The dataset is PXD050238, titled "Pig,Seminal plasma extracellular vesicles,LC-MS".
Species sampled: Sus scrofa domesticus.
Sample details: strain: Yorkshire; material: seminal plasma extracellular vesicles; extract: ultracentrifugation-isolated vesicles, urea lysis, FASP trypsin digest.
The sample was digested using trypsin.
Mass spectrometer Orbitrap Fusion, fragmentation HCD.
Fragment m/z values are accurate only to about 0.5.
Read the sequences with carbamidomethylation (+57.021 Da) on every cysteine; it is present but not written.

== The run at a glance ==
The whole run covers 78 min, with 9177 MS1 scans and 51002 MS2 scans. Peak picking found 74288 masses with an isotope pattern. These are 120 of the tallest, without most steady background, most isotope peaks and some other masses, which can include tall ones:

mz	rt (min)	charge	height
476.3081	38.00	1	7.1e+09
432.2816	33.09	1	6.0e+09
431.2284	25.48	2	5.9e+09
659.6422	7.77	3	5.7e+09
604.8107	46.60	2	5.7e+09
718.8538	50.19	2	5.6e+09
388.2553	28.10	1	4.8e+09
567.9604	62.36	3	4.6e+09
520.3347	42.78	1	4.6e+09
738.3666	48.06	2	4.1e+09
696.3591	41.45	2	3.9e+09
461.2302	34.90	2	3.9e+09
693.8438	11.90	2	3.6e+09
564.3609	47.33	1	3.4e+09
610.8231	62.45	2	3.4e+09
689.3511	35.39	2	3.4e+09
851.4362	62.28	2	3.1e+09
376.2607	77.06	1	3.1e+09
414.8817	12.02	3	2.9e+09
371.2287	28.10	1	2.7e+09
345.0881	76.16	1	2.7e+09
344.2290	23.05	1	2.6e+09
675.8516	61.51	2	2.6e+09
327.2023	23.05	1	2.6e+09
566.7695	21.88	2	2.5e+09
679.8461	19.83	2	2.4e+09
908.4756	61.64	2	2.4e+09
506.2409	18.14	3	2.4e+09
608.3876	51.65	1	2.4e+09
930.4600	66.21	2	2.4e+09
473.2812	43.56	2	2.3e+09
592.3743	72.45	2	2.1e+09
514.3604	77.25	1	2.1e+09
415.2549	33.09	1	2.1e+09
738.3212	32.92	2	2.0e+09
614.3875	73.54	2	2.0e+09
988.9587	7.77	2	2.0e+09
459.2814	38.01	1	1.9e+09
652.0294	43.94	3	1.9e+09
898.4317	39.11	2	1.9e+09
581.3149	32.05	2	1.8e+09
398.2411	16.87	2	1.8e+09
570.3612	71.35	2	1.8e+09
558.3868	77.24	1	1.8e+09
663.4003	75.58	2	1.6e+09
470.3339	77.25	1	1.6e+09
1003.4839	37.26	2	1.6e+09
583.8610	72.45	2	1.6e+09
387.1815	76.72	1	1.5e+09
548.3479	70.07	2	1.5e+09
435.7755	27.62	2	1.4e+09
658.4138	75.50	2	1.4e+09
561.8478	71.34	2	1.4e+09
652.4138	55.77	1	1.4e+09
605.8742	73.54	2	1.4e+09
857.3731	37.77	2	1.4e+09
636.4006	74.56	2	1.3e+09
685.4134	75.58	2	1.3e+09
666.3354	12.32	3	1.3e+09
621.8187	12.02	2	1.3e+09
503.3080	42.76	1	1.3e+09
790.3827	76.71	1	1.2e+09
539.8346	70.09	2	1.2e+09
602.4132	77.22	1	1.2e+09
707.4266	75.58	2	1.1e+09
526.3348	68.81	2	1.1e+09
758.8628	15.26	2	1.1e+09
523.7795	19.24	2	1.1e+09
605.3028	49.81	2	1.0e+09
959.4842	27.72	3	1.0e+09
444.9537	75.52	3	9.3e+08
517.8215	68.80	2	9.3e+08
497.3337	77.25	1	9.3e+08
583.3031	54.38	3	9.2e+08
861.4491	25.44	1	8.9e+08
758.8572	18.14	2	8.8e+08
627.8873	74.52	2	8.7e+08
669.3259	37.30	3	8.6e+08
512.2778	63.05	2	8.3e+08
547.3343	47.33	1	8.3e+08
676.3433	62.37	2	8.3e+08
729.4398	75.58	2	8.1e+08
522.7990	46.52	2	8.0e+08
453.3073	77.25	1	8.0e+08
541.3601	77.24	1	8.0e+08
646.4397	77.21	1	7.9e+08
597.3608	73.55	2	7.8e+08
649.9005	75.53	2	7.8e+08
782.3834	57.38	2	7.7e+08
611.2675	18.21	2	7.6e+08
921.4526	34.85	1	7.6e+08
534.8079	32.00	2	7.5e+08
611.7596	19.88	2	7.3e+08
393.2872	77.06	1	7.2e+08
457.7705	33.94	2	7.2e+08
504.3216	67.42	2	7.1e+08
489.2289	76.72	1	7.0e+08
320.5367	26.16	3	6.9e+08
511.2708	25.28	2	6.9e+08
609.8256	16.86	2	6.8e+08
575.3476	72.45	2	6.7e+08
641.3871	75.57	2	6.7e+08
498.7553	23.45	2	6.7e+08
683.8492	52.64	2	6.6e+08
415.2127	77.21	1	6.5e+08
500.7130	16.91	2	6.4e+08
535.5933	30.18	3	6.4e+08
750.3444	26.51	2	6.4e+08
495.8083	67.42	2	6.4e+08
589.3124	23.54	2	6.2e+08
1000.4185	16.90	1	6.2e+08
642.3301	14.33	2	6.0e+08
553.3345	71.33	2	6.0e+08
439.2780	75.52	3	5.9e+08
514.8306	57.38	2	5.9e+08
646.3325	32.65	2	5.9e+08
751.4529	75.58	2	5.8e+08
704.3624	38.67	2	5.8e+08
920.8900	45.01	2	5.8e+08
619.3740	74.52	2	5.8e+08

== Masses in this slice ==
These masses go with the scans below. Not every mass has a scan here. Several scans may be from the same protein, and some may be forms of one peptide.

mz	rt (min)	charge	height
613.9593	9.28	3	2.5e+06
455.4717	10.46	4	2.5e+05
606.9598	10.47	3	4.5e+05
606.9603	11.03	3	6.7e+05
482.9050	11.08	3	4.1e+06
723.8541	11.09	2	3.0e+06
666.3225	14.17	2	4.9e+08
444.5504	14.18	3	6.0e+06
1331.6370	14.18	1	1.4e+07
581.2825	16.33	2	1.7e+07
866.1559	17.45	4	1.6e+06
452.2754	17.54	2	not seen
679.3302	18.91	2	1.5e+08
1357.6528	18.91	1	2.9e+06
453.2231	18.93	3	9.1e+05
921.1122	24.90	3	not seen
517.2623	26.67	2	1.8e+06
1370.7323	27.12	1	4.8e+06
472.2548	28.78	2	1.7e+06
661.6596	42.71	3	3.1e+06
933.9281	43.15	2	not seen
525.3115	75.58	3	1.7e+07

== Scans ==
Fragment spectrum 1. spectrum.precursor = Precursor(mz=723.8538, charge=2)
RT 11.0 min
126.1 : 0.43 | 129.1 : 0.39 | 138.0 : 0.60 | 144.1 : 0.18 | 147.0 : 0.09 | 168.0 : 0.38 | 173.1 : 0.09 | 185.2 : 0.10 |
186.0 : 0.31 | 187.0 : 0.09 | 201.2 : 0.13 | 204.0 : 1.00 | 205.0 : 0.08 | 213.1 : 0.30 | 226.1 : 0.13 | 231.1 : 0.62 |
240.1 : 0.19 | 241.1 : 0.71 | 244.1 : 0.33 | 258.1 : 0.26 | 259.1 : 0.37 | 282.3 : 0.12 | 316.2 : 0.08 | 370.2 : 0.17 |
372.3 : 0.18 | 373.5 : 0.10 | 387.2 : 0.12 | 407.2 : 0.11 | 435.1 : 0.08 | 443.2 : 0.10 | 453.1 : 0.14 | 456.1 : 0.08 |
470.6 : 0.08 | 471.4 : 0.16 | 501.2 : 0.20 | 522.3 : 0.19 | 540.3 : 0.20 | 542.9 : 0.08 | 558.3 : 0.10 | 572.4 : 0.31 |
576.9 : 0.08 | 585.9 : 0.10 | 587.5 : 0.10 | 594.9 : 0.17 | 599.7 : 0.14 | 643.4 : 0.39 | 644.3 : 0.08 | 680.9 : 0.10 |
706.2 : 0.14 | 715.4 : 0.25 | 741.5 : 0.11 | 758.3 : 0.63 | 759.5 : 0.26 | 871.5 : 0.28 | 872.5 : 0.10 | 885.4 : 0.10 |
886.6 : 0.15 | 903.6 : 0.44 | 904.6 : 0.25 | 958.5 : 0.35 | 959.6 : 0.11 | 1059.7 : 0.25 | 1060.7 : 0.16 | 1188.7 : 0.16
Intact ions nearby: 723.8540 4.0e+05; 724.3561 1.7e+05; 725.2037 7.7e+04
Suggested sequence: EEETSIDAAEKPK
Assignment confidence: firm, 99%
Could also be: none
Source protein: Monocarboxylate transporter 1 (SMCT1, B2CZF5)
Ion assignments: y_1-H2O 129.1 | y_1 147.0 | y_2-H2O 226.1 | a_2 231.1 | b_2-H2O 241.1 | y_2 244.1 | b_2 259.1 | b_3-H2O 370.2 | y_3 372.3 | y_4 501.2 | b_5-H2O 558.3 | y_5 572.4 | y_11^2 594.9 | y_6 643.4 | y_6 M+1 644.3 | y_7 758.3 | y_7 M+1 759.5 | y_8 871.5 | y_8 M+1 872.5 | y_9 958.5 | y_9 M+1 959.6 | y_11 1188.7

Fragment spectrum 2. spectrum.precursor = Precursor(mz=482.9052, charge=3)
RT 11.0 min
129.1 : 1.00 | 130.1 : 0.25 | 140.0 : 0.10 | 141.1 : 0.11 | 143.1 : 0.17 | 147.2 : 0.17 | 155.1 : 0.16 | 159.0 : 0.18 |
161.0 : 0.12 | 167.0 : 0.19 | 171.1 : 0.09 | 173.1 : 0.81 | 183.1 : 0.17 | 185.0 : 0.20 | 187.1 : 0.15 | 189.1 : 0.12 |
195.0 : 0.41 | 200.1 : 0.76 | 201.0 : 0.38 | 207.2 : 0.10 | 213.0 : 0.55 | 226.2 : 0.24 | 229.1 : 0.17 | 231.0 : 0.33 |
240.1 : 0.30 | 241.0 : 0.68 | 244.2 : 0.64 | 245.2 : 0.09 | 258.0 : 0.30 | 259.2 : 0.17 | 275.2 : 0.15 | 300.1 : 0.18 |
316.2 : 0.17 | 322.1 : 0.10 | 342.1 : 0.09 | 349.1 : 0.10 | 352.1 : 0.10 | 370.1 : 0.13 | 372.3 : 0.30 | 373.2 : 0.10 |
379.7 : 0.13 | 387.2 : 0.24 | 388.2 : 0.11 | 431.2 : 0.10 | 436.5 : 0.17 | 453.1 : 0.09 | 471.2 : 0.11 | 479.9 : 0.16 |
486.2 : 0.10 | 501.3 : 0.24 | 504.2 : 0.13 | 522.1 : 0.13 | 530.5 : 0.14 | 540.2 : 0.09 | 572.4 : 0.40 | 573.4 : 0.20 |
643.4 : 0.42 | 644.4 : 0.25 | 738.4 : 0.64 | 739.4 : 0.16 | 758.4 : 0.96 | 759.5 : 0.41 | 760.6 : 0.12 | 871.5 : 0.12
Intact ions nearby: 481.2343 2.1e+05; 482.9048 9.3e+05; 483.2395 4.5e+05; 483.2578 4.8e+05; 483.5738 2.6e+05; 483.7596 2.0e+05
Same neutral mass as scan 1, at another charge and at about the same time. The peaks in common include that scan's y_1, y_2, y_3, y_4, y_5, y_6, y_7 and y_8.
Suggested sequence: EEETSIDAAEKPK
Assignment confidence: firm, 99%
Could also be: none
Source protein: Monocarboxylate transporter 1 (SMCT1, B2CZF5)
Ion assignments: y_1-H2O 129.1 | y_1 147.2 | y_2-H2O 226.2 | a_2 231.0 | y_2 244.2 | y_3 372.3 | y_3 M+1 373.2 | y_7^2 379.7 | y_8^2 436.5 | b_4-H2O 471.2 | y_9^2 479.9 | y_4 501.3 | y_10^2 530.5 | y_5 572.4 | y_5 M+1 573.4 | y_6 643.4 | y_7 758.4 | y_7 M+1 759.5 | y_8 871.5

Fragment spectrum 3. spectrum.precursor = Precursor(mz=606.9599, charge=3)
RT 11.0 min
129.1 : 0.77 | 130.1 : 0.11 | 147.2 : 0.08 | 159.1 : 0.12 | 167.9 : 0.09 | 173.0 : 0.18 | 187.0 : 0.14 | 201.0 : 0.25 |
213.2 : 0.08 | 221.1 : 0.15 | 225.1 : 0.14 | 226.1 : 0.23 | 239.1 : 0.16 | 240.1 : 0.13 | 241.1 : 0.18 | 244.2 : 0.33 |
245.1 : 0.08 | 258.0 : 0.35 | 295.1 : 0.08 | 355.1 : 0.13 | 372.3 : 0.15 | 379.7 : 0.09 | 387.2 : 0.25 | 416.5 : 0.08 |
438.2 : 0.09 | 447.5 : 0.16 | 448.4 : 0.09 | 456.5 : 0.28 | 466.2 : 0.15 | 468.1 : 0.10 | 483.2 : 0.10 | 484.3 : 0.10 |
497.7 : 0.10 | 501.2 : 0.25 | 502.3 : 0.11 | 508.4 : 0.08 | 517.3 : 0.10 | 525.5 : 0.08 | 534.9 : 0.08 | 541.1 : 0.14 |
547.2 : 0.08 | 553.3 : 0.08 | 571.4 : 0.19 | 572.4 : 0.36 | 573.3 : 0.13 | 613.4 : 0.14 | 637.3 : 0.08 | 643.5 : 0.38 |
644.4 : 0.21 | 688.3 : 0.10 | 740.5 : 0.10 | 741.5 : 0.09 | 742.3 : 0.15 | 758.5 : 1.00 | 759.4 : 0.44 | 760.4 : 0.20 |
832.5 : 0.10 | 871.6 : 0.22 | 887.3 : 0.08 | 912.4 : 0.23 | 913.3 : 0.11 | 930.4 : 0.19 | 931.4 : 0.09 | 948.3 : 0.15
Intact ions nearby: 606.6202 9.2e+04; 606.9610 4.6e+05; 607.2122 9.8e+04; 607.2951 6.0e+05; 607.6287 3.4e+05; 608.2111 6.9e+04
Relative to scan 2, the neutral mass is about 372.16 Da heavier. Recurring here: scan 2's y_1, y_2, y_3, y_4, y_5, y_6, y_7 and y_8.
Suggested sequence: EN(+0.98)KEEETSIDAAEKPK
Assignment confidence: good, 95%
Could also be: none
Source protein: Monocarboxylate transporter 1 (SMCT1, B2CZF5)
Ion assignments: y_1-H2O 129.1 | y_1 147.2 | y_2 244.2 | y_3 372.3 | y_4-NH3 or b_4-H2O 484.3 | y_4 501.2 | y_5 572.4 | y_5 M+1 573.3 | y_6 643.5 | y_6 M+1 644.4 | y_7-H2O 740.5 | b_6-H2O 742.3 | y_7 758.5 | y_7 M+1 759.4 | y_8 871.6 | b_8-H2O 930.4 | b_8-H2O M+1 931.4

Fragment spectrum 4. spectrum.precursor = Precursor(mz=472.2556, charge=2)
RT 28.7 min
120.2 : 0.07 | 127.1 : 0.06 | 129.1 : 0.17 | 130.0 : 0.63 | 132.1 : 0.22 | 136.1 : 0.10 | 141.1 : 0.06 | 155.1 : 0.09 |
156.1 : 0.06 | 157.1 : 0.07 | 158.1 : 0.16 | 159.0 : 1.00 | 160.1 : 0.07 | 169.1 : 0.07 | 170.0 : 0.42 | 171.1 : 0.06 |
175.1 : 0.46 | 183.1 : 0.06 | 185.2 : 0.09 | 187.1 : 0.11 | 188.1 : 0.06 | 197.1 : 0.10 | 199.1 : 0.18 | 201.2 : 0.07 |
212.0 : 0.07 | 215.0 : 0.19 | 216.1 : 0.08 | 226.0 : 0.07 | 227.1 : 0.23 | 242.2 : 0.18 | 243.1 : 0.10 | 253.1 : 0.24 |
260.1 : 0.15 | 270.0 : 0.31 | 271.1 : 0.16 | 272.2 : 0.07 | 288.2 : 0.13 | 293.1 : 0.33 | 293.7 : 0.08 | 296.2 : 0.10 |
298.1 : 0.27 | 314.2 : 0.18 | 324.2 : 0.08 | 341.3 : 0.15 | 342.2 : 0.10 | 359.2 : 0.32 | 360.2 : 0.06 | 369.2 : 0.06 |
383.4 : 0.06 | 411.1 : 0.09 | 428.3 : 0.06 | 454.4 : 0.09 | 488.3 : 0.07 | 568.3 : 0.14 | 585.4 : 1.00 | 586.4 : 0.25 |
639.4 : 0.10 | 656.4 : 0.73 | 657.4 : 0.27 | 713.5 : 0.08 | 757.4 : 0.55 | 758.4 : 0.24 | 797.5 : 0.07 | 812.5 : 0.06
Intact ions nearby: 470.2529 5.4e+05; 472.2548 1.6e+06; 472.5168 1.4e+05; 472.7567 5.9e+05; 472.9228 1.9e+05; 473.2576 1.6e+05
Suggested sequence: WTAPEALR
Assignment confidence: good, 95%
Could also be: none
Source protein: a variant or close relative of Tyrosine-protein kinase (A0A480EQ92)
Ion assignments: y_1-H2O 157.1 | y_1-NH3 158.1 | y_1 175.1 | a_2 260.1 | b_2 or y_2 288.2 | y_5^2 293.1 | y_3-H2O 341.3 | b_3 or y_3 359.2 | y_4 488.3 | y_5 585.4 | y_5 M+1 586.4 | y_6-NH3 639.4 | y_6 656.4 | y_6 M+1 657.4 | y_7 757.4 | y_7 M+1 758.4

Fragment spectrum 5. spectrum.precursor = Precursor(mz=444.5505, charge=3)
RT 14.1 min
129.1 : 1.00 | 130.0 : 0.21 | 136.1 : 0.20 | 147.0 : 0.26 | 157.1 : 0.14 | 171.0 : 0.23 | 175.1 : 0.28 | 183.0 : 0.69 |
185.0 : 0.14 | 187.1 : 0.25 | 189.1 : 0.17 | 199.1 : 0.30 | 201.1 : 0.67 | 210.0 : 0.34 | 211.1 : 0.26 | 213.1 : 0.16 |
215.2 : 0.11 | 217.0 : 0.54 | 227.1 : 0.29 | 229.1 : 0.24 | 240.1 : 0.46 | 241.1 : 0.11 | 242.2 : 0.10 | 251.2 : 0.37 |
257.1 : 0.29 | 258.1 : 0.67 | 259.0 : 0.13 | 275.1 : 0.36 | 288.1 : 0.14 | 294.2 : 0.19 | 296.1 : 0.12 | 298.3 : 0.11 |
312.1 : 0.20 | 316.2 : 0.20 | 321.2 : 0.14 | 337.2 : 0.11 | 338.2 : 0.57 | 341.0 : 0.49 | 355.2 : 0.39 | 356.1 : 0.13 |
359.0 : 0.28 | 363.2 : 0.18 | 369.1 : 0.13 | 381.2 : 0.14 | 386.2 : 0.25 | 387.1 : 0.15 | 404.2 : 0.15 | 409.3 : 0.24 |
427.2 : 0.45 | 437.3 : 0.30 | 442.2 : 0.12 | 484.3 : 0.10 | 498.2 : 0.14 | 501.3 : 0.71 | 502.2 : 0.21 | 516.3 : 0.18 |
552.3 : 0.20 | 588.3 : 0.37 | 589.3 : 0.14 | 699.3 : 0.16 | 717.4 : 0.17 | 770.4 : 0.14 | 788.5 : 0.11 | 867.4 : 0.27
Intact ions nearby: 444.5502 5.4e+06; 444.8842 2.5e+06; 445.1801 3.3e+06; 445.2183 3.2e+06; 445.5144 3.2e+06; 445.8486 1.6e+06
Suggested sequence: EVTDVAESPEQK
Assignment confidence: firm, 98%
Could also be: none
Source protein: Monocarboxylate transporter 1 (SMCT1, B2CZF5)
Ion assignments: y_1-H2O 129.1 | y_1 147.0 | a_2 201.1 | b_2 229.1 | y_4^2 251.2 | y_2-H2O 257.1 | y_2 275.1 | b_3-H2O 312.1 | y_3 404.2 | b_4-H2O 427.2 | y_4-NH3 484.3 | y_4 501.3 | y_4 M+1 502.2 | y_10^2 552.3 | y_5 588.3 | y_5 M+1 589.3 | y_6 717.4 | y_7 788.5

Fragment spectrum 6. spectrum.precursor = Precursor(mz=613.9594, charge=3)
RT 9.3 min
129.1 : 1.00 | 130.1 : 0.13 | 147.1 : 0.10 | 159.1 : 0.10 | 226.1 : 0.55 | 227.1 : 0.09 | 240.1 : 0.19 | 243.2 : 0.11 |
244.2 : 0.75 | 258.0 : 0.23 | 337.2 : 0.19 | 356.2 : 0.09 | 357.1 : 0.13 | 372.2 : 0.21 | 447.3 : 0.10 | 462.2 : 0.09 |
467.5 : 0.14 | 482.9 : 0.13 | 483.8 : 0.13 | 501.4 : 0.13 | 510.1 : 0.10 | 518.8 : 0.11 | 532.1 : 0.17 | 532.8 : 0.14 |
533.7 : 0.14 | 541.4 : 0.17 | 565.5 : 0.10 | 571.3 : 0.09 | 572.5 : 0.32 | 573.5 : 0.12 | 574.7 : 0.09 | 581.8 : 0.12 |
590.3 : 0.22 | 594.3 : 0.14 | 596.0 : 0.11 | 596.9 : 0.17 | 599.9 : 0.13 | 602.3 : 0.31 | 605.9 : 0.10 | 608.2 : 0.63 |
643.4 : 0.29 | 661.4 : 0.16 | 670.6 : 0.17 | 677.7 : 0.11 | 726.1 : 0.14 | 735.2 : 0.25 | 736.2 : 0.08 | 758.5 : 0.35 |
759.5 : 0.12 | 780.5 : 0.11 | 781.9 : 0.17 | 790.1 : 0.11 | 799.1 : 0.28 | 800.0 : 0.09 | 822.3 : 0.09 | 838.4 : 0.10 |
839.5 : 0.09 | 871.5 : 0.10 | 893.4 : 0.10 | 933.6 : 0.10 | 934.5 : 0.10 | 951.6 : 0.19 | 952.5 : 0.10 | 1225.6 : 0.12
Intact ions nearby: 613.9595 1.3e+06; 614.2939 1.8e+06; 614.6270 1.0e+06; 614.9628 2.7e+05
Against scan 3, this peptide measures about 21.00 Da heavier. Recurring here: that scan's y_1, y_2, y_4, y_5 and y_6.
Suggested sequence: ENKEEETSIDAAEKPK + a sodium ion in place of a proton (+21.982 Da) (site open)
Assignment confidence: good, 90%
Could also be: none
Source protein: Monocarboxylate transporter 1 (SMCT1, B2CZF5)
Ion assignments: y_1-H2O 129.1 | y_1 147.1 | y_2-H2O 226.1 | y_2 244.2 | b_3 or y_3 372.2 | y_8^2 or y_12^3 447.3 | y_4 501.4 | y_10^2 541.4 | y_15^3 571.3 | y_5 572.5 | y_5 M+1 573.5 | b_10-H2O^2 590.3 | a_5 602.3 | y_11^2 605.9 | precursor-H2O^3 608.2 | y_6 643.4 | b_12-H2O^2 or y_12-H2O^2 661.4 | y_12^2 or b_12^2 670.6 | y_13^2 or b_13^2 735.2 | y_7 780.5 | y_14^2 or b_14^2 799.1 | b_15-H2O^2 838.4 | y_8 893.4

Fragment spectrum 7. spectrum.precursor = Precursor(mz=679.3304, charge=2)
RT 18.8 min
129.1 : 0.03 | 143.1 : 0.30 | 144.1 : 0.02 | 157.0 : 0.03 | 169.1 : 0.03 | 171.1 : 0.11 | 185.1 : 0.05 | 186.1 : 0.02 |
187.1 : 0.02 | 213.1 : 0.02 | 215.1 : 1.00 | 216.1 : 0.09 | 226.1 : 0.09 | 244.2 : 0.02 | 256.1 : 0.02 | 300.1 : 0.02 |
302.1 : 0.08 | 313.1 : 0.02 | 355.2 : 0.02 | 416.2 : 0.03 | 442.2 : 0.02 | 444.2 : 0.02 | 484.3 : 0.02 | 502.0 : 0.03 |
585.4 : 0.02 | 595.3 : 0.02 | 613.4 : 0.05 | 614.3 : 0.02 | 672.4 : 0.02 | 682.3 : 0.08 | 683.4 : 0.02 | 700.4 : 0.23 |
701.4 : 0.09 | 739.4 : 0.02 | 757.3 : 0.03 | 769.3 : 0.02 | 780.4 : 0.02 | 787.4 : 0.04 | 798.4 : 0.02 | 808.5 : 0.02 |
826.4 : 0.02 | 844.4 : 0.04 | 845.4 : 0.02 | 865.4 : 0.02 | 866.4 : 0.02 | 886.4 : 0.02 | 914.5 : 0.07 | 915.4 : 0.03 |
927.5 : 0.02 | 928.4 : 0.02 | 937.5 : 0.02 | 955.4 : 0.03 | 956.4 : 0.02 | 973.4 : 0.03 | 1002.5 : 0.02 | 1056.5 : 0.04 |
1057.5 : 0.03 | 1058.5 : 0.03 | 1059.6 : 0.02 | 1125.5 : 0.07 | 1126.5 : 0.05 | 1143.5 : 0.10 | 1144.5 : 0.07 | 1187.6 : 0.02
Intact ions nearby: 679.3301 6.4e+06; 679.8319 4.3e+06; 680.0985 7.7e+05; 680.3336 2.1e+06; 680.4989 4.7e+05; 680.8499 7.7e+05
Suggested sequence: GIEGSPKEEESPV
Assignment confidence: firm, 99%
Could also be: none
Source protein: Monocarboxylate transporter 1 (SMCT1, B2CZF5)
Ion assignments: a_2 143.1 | b_2 171.1 | y_2 215.1 | y_3 302.1 | a_5 416.2 | b_8-H2O 780.4 | b_8 798.4 | y_8 914.5 | y_8 M+1 915.4 | b_9 927.5 | b_10 1056.5 | b_10 M+1 1057.5 | y_10 1058.5 | y_10 M+1 1059.6 | b_11-H2O 1125.5 | b_11 1143.5 | b_11 M+1 1144.5

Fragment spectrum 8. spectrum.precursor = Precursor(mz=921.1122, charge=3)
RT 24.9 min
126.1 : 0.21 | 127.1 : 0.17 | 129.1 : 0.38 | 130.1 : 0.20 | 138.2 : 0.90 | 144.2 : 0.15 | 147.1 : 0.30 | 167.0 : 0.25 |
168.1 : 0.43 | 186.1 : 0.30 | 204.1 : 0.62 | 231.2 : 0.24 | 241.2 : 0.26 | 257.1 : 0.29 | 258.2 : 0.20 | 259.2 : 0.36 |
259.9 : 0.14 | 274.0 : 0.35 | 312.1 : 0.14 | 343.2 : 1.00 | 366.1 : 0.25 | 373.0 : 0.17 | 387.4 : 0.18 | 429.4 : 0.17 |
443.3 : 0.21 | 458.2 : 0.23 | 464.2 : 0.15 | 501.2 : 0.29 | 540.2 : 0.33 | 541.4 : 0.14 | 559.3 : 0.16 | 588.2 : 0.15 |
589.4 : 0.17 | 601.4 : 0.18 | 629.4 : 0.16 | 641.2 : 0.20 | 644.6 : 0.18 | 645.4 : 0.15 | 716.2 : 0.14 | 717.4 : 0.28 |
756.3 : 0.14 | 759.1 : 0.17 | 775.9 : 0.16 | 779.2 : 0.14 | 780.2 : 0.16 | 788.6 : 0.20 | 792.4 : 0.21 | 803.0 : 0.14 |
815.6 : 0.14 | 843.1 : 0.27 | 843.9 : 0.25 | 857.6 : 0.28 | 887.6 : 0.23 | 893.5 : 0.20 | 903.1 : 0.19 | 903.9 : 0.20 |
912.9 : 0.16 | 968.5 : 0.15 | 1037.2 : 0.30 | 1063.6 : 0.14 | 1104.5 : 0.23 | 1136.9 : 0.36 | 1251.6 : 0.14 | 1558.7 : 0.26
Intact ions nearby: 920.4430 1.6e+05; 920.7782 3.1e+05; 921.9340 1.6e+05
Suggested sequence: EEETSIDAAEKPKEVTDVAESPEQK with an M+2 precursor
Assignment confidence: good, 90%
Could also be: none
Source protein: Monocarboxylate transporter 1 (SMCT1, B2CZF5)
Ion assignments: y_1-H2O 129.1 | y_2^2 138.2 | y_1 147.1 | a_2 231.2 | b_2-H2O 241.2 | y_2-H2O 257.1 | b_2 259.2 | y_4 501.2 | y_5 588.2 | y_17^3 629.4 | y_6 717.4 | y_14^2 779.2 | y_7 788.6 | y_15^2 843.1 | y_8 887.6

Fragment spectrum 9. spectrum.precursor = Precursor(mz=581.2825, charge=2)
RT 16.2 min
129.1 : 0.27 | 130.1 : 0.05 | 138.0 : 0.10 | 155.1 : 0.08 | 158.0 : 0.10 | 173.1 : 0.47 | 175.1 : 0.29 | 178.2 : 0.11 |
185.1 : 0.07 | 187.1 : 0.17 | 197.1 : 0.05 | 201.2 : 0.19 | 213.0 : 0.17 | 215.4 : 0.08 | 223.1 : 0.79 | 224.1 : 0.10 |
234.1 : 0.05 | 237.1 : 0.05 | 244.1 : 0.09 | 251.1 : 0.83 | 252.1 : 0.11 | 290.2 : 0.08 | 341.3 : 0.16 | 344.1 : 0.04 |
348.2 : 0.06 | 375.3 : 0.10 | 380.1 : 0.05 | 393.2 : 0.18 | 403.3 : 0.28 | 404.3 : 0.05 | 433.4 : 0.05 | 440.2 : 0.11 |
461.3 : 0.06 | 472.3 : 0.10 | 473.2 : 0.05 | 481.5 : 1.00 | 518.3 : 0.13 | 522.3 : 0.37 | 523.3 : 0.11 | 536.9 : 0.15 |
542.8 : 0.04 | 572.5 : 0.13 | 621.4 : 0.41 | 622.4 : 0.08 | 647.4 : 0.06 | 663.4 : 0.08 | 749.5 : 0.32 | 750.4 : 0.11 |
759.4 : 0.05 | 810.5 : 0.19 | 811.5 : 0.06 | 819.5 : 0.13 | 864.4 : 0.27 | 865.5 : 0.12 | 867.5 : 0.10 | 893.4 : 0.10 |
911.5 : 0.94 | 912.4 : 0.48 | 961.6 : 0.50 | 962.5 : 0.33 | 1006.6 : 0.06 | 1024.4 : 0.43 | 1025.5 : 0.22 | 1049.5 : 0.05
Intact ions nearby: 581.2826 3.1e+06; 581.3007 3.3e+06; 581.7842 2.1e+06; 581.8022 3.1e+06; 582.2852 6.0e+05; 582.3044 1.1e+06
Suggested sequence: unidentified

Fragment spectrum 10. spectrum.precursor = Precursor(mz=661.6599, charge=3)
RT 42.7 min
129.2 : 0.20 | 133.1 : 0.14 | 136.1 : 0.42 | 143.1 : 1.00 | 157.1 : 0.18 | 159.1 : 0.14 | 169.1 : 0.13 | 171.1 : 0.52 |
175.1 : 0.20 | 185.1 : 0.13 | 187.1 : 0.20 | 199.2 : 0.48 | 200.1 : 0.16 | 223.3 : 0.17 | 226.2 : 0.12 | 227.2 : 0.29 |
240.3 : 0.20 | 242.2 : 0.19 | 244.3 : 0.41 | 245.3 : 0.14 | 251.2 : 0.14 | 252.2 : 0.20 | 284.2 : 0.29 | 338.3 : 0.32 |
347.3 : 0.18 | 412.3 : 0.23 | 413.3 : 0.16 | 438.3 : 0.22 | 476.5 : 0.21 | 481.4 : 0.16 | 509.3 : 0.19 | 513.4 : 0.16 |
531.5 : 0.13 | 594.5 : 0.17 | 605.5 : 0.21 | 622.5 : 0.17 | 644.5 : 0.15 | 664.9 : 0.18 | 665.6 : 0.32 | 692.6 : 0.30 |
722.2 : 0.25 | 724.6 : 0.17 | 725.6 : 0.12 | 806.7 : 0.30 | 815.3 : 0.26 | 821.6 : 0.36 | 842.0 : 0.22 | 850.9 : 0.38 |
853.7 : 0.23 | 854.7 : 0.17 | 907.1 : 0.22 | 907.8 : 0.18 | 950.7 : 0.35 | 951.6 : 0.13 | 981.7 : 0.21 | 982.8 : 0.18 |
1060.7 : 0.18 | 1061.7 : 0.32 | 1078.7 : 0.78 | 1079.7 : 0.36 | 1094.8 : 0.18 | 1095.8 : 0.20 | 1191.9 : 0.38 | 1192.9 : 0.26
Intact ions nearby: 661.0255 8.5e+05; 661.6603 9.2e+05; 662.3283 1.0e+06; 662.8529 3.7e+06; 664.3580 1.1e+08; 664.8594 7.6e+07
Suggested sequence: GLLAWNHIQEESEETAR
Assignment confidence: firm, 99%
Could also be: none
Source protein: Solute carrier family 23 member 1-like (A0A4X1VP90)
Ion assignments: imm(W) 159.1 | b_2 171.1 | y_1 175.1 | b_3 284.2 | y_4 476.5 | y_5 605.5 | y_6 692.6 | y_12^2 722.2 | y_13^2 815.3 | y_7 821.6 | y_14^2 850.9 | y_15^2 907.1 | y_8 950.7 | y_8 M+1 951.6 | y_9 1078.7 | y_9 M+1 1079.7 | y_10 1191.9 | y_10 M+1 1192.9

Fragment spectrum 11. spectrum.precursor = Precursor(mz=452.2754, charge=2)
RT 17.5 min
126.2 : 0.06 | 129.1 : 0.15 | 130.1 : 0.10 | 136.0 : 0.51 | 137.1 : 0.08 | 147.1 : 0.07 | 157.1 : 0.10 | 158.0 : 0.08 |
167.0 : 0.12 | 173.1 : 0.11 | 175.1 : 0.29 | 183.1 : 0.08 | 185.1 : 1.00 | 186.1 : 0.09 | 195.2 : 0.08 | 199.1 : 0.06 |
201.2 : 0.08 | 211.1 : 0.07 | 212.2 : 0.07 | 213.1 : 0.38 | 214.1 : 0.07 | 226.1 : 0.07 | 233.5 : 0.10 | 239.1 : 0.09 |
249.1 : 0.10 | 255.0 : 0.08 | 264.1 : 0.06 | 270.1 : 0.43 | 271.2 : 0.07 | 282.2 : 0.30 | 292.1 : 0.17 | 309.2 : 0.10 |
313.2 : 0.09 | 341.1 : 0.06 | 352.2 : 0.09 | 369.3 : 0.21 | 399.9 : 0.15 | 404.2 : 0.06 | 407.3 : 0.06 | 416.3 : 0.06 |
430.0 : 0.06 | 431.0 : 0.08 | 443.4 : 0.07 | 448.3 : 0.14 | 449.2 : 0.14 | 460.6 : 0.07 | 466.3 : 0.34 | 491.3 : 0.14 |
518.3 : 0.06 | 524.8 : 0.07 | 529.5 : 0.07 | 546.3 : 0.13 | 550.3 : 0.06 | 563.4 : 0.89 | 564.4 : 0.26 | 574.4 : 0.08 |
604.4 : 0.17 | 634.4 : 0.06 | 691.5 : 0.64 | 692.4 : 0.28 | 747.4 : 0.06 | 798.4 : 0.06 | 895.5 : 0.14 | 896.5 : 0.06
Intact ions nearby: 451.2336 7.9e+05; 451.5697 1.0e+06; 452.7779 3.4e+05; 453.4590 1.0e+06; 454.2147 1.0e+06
Suggested sequence: LVGAPPPPR
Assignment confidence: firm, 99%
Could also be: none
Source protein: Solute carrier family 23 member 1-like (A0A4X1VP90)
Ion assignments: y_1-H2O 157.1 | y_1 175.1 | a_2 185.1 | b_2-H2O 195.2 | b_2 213.1 | b_3 270.1 | y_5^2 282.2 | a_4 313.2 | y_3-NH3 352.2 | y_3 369.3 | precursor-H2O^2 443.4 | y_4-H2O 448.3 | y_4 466.3 | y_5-NH3 546.3 | y_5 563.4 | y_5 M+1 564.4 | a_7 604.4 | y_6 634.4 | y_7 691.5 | y_7 M+1 692.4

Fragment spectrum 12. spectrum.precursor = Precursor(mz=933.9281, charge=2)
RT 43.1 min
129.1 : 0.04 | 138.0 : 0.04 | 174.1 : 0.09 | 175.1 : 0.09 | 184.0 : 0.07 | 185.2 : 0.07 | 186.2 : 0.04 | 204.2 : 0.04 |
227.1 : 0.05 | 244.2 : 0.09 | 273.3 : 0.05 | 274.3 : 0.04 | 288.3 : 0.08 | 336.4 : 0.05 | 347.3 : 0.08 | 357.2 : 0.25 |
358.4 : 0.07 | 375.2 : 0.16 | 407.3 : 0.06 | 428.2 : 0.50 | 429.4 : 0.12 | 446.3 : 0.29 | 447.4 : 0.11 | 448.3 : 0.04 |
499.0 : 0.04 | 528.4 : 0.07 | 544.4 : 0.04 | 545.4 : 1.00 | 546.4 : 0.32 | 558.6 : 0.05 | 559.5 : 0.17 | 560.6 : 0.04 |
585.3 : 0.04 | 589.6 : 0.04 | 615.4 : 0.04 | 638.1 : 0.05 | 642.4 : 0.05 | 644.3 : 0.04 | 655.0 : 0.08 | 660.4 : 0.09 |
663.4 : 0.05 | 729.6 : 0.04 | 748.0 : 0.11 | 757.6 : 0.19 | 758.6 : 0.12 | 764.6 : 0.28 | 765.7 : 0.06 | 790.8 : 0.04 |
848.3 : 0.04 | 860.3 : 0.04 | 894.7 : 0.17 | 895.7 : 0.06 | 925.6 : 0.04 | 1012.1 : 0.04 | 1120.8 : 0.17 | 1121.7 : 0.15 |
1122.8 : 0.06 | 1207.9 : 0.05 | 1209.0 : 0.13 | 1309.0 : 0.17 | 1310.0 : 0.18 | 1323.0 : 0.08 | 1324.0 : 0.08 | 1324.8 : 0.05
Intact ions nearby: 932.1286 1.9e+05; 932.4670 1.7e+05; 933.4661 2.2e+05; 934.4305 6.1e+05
Suggested sequence: (+42.01)-MNSAITSPEHPDPSWR
Assignment confidence: firm, 99%
Could also be: none
Source protein: Solute carrier family 23 member 1-like (A0A4X1VP90)
Ion assignments: b_1 174.1 | y_1 175.1 | b_2 288.3 | a_3 347.3 | b_3-H2O 357.2 | b_3 375.2 | b_4-H2O 428.2 | b_4 446.3 | b_4 M+1 447.4 | y_4-NH3 528.4 | y_4 545.4 | y_4 M+1 546.4 | b_5 559.5 | b_5 M+1 560.6 | y_11^2 655.0 | y_5 or b_6 660.4 | b_7-H2O 729.6 | y_6 757.6 | y_6 M+1 758.6 | y_14^2 790.8 | y_7 894.7 | y_7 M+1 895.7 | y_9 1120.8 | y_11 1309.0

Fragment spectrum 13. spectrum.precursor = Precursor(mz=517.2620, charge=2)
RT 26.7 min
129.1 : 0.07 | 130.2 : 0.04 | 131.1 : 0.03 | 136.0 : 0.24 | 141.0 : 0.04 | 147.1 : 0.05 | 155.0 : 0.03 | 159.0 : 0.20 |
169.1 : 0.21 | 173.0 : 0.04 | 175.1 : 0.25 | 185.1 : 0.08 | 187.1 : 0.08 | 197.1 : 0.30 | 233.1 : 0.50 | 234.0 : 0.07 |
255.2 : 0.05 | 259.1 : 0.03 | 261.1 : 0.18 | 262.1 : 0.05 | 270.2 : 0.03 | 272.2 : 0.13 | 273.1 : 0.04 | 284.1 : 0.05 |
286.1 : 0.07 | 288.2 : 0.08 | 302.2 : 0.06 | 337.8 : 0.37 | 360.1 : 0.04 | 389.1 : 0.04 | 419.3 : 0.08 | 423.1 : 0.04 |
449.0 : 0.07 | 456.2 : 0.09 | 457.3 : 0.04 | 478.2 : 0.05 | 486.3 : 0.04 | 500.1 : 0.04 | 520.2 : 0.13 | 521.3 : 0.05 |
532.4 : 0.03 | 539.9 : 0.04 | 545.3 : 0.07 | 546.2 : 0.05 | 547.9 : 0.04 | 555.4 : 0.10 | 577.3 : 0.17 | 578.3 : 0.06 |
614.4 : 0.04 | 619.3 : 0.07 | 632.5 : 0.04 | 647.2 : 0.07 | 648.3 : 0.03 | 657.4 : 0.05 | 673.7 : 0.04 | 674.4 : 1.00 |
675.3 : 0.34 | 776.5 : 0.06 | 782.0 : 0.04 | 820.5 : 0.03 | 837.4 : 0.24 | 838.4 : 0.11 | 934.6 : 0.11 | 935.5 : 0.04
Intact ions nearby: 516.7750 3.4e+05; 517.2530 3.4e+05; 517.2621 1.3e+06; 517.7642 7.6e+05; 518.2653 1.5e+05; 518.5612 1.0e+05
Suggested sequence: VPYPGMVN(+0.98)R
Assignment confidence: firm, 98%
Could also be: none
Source protein: Tyrosine-protein kinase (A0A480EQ92)
Ion assignments: imm(Y) 136.0 | a_2 169.1 | y_1 175.1 | b_2 197.1 | y_4^2 261.1 | y_2-H2O 272.2 | y_6^2 337.8 | b_3 360.1 | b_4 457.3 | y_4 520.2 | y_4 M+1 521.3 | y_5 577.3 | y_5 M+1 578.3 | y_6-NH3 657.4 | y_6 674.4 | y_6 M+1 675.3 | y_7-NH3 820.5 | y_7 837.4 | y_7 M+1 838.4 | y_8 934.6 | y_8 M+1 935.5

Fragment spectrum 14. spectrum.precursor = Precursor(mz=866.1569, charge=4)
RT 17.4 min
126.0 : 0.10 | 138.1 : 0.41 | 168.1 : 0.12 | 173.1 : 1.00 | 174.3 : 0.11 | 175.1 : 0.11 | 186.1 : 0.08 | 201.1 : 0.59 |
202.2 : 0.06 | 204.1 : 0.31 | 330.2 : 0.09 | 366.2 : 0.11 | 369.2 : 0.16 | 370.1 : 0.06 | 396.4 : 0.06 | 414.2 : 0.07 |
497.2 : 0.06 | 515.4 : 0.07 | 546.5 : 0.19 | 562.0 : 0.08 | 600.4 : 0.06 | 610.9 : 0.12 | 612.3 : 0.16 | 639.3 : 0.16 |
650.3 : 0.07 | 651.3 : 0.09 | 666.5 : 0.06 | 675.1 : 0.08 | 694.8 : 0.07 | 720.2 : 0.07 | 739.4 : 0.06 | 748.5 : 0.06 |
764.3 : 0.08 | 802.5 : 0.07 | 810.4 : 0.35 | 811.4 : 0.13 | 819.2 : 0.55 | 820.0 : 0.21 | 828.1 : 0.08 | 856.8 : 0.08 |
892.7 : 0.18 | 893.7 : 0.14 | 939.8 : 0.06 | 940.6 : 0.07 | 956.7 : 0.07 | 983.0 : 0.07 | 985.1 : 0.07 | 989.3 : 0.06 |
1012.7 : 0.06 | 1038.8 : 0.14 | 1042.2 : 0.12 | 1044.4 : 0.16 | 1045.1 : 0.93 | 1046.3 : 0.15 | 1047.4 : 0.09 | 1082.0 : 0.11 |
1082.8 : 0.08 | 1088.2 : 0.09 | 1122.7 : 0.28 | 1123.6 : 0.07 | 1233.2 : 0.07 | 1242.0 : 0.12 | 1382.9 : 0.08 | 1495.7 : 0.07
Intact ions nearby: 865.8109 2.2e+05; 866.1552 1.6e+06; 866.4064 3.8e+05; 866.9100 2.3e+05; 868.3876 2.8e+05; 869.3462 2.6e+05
Suggested sequence: SLEPAENTHGGGGGGGGGGGAFPTSQTPSKPASADGHR with an M+1 precursor
Assignment confidence: good, 90%
Could also be: none
Source protein: Tyrosine-protein kinase (A0A480EQ92)
Ion assignments: a_2 173.1 | y_1 175.1 | b_2 201.1 | b_3 330.2 | y_3 369.2 | y_11^2 562.0 | y_12^2 612.3 | y_8 810.4 | y_8 M+1 811.4 | y_16^2 819.2 | y_29^3 828.1 | y_17^2 892.7 | y_19^2 956.7 | y_20^2 985.1 | y_22^2 1042.2 | y_11 1122.7 | y_11 M+1 1123.6 | y_29^2 1242.0

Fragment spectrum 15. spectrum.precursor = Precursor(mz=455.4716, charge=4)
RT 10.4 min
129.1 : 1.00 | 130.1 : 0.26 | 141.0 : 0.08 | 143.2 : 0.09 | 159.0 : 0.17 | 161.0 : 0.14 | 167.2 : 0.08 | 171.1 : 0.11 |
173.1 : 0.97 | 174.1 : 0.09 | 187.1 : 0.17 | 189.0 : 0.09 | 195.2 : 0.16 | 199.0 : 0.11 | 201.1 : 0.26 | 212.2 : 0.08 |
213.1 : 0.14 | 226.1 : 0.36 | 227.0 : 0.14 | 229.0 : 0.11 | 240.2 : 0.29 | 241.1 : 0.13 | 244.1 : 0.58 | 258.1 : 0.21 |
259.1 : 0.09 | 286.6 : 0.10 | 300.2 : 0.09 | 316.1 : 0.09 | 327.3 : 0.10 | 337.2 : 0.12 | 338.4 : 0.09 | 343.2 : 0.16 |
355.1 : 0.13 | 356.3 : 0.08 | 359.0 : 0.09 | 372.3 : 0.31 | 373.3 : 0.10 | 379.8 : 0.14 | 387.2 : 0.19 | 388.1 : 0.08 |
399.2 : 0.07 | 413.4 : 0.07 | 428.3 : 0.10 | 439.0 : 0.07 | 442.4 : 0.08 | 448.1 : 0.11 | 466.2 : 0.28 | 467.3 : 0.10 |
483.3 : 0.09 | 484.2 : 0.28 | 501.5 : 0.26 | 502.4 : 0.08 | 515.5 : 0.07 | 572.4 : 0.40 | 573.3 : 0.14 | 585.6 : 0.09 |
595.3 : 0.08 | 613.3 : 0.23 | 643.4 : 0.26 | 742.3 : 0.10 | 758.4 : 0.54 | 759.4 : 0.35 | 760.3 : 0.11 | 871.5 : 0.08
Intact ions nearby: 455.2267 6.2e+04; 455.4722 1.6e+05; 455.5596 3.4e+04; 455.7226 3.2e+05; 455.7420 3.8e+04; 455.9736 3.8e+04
The same neutral mass as scan 3, in a different charge state. Shared peaks include that scan's y_2, y_3, y_4, y_5, y_6, y_7 and y_8.
Suggested sequence: EN(+0.98)KEEETSIDAAEKPK
Assignment confidence: good, 95%
Could also be: none
Source protein: Monocarboxylate transporter 1 (SMCT1, B2CZF5)
Ion assignments: y_1-H2O 129.1 | y_2-H2O 226.1 | y_2 244.1 | b_5^2 316.1 | b_3-H2O 355.1 | y_3 372.3 | y_7^2 379.8 | y_4-H2O or y_13^3 483.3 | b_4-H2O or y_4-NH3 484.2 | y_4 501.5 | y_4 M+1 502.4 | y_5 572.4 | y_5 M+1 573.3 | y_11^2 595.3 | b_5-H2O 613.3 | y_6 643.4 | b_6-H2O 742.3 | y_7 758.4 | y_7 M+1 759.4 | y_8 871.5

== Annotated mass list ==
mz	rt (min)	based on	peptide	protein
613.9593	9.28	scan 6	ENKEEETSIDAAEKPK + a sodium ion in place of a proton (+21.982 Da) (site open)	SMCT1
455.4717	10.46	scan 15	EN(+0.98)KEEETSIDAAEKPK	SMCT1
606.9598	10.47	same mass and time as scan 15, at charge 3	EN(+0.98)KEEETSIDAAEKPK	SMCT1
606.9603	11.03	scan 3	EN(+0.98)KEEETSIDAAEKPK	SMCT1
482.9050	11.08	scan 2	EEETSIDAAEKPK	SMCT1
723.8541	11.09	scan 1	EEETSIDAAEKPK	SMCT1
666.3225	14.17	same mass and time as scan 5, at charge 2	EVTDVAESPEQK	SMCT1
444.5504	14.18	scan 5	EVTDVAESPEQK	SMCT1
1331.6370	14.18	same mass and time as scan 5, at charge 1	EVTDVAESPEQK	SMCT1
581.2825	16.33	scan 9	no label	-
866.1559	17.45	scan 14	SLEPAENTHGGGGGGGGGGGAFPTSQTPSKPASADGHR with an M+1 precursor	Tyrosine-protein kinase (A0A480EQ92)
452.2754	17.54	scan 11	LVGAPPPPR	Solute carrier family 23 member 1-like (A0A4X1VP90)
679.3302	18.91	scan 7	GIEGSPKEEESPV	SMCT1
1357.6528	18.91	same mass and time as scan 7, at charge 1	GIEGSPKEEESPV	SMCT1
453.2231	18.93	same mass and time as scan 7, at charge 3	GIEGSPKEEESPV	SMCT1
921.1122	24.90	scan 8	EEETSIDAAEKPKEVTDVAESPEQK with an M+2 precursor	SMCT1
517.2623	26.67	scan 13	VPYPGMVN(+0.98)R	Tyrosine-protein kinase (A0A480EQ92)
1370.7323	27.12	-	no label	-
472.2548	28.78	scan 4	WTAPEALR	a variant or close relative of Tyrosine-protein kinase (A0A480EQ92)
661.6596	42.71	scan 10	GLLAWNHIQEESEETAR	Solute carrier family 23 member 1-like (A0A4X1VP90)
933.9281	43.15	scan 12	(+42.01)-MNSAITSPEHPDPSWR	Solute carrier family 23 member 1-like (A0A4X1VP90)
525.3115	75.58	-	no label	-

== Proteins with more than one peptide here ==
- Scans 1, 2, 3, 5, 6, 7, 8 and 15: 5 peptides of Monocarboxylate transporter 1 (SMCT1, B2CZF5). These scans cover residues 461-501 of its 501 residues.
- Scans 4, 13 and 14: 3 peptides of Tyrosine-protein kinase (A0A480EQ92) or of its close relatives.
- Scans 10, 11 and 12: 3 peptides of Solute carrier family 23 member 1-like (A0A4X1VP90). These scans cover residues 1-16, 359-367 and 537-553 of its 616 residues.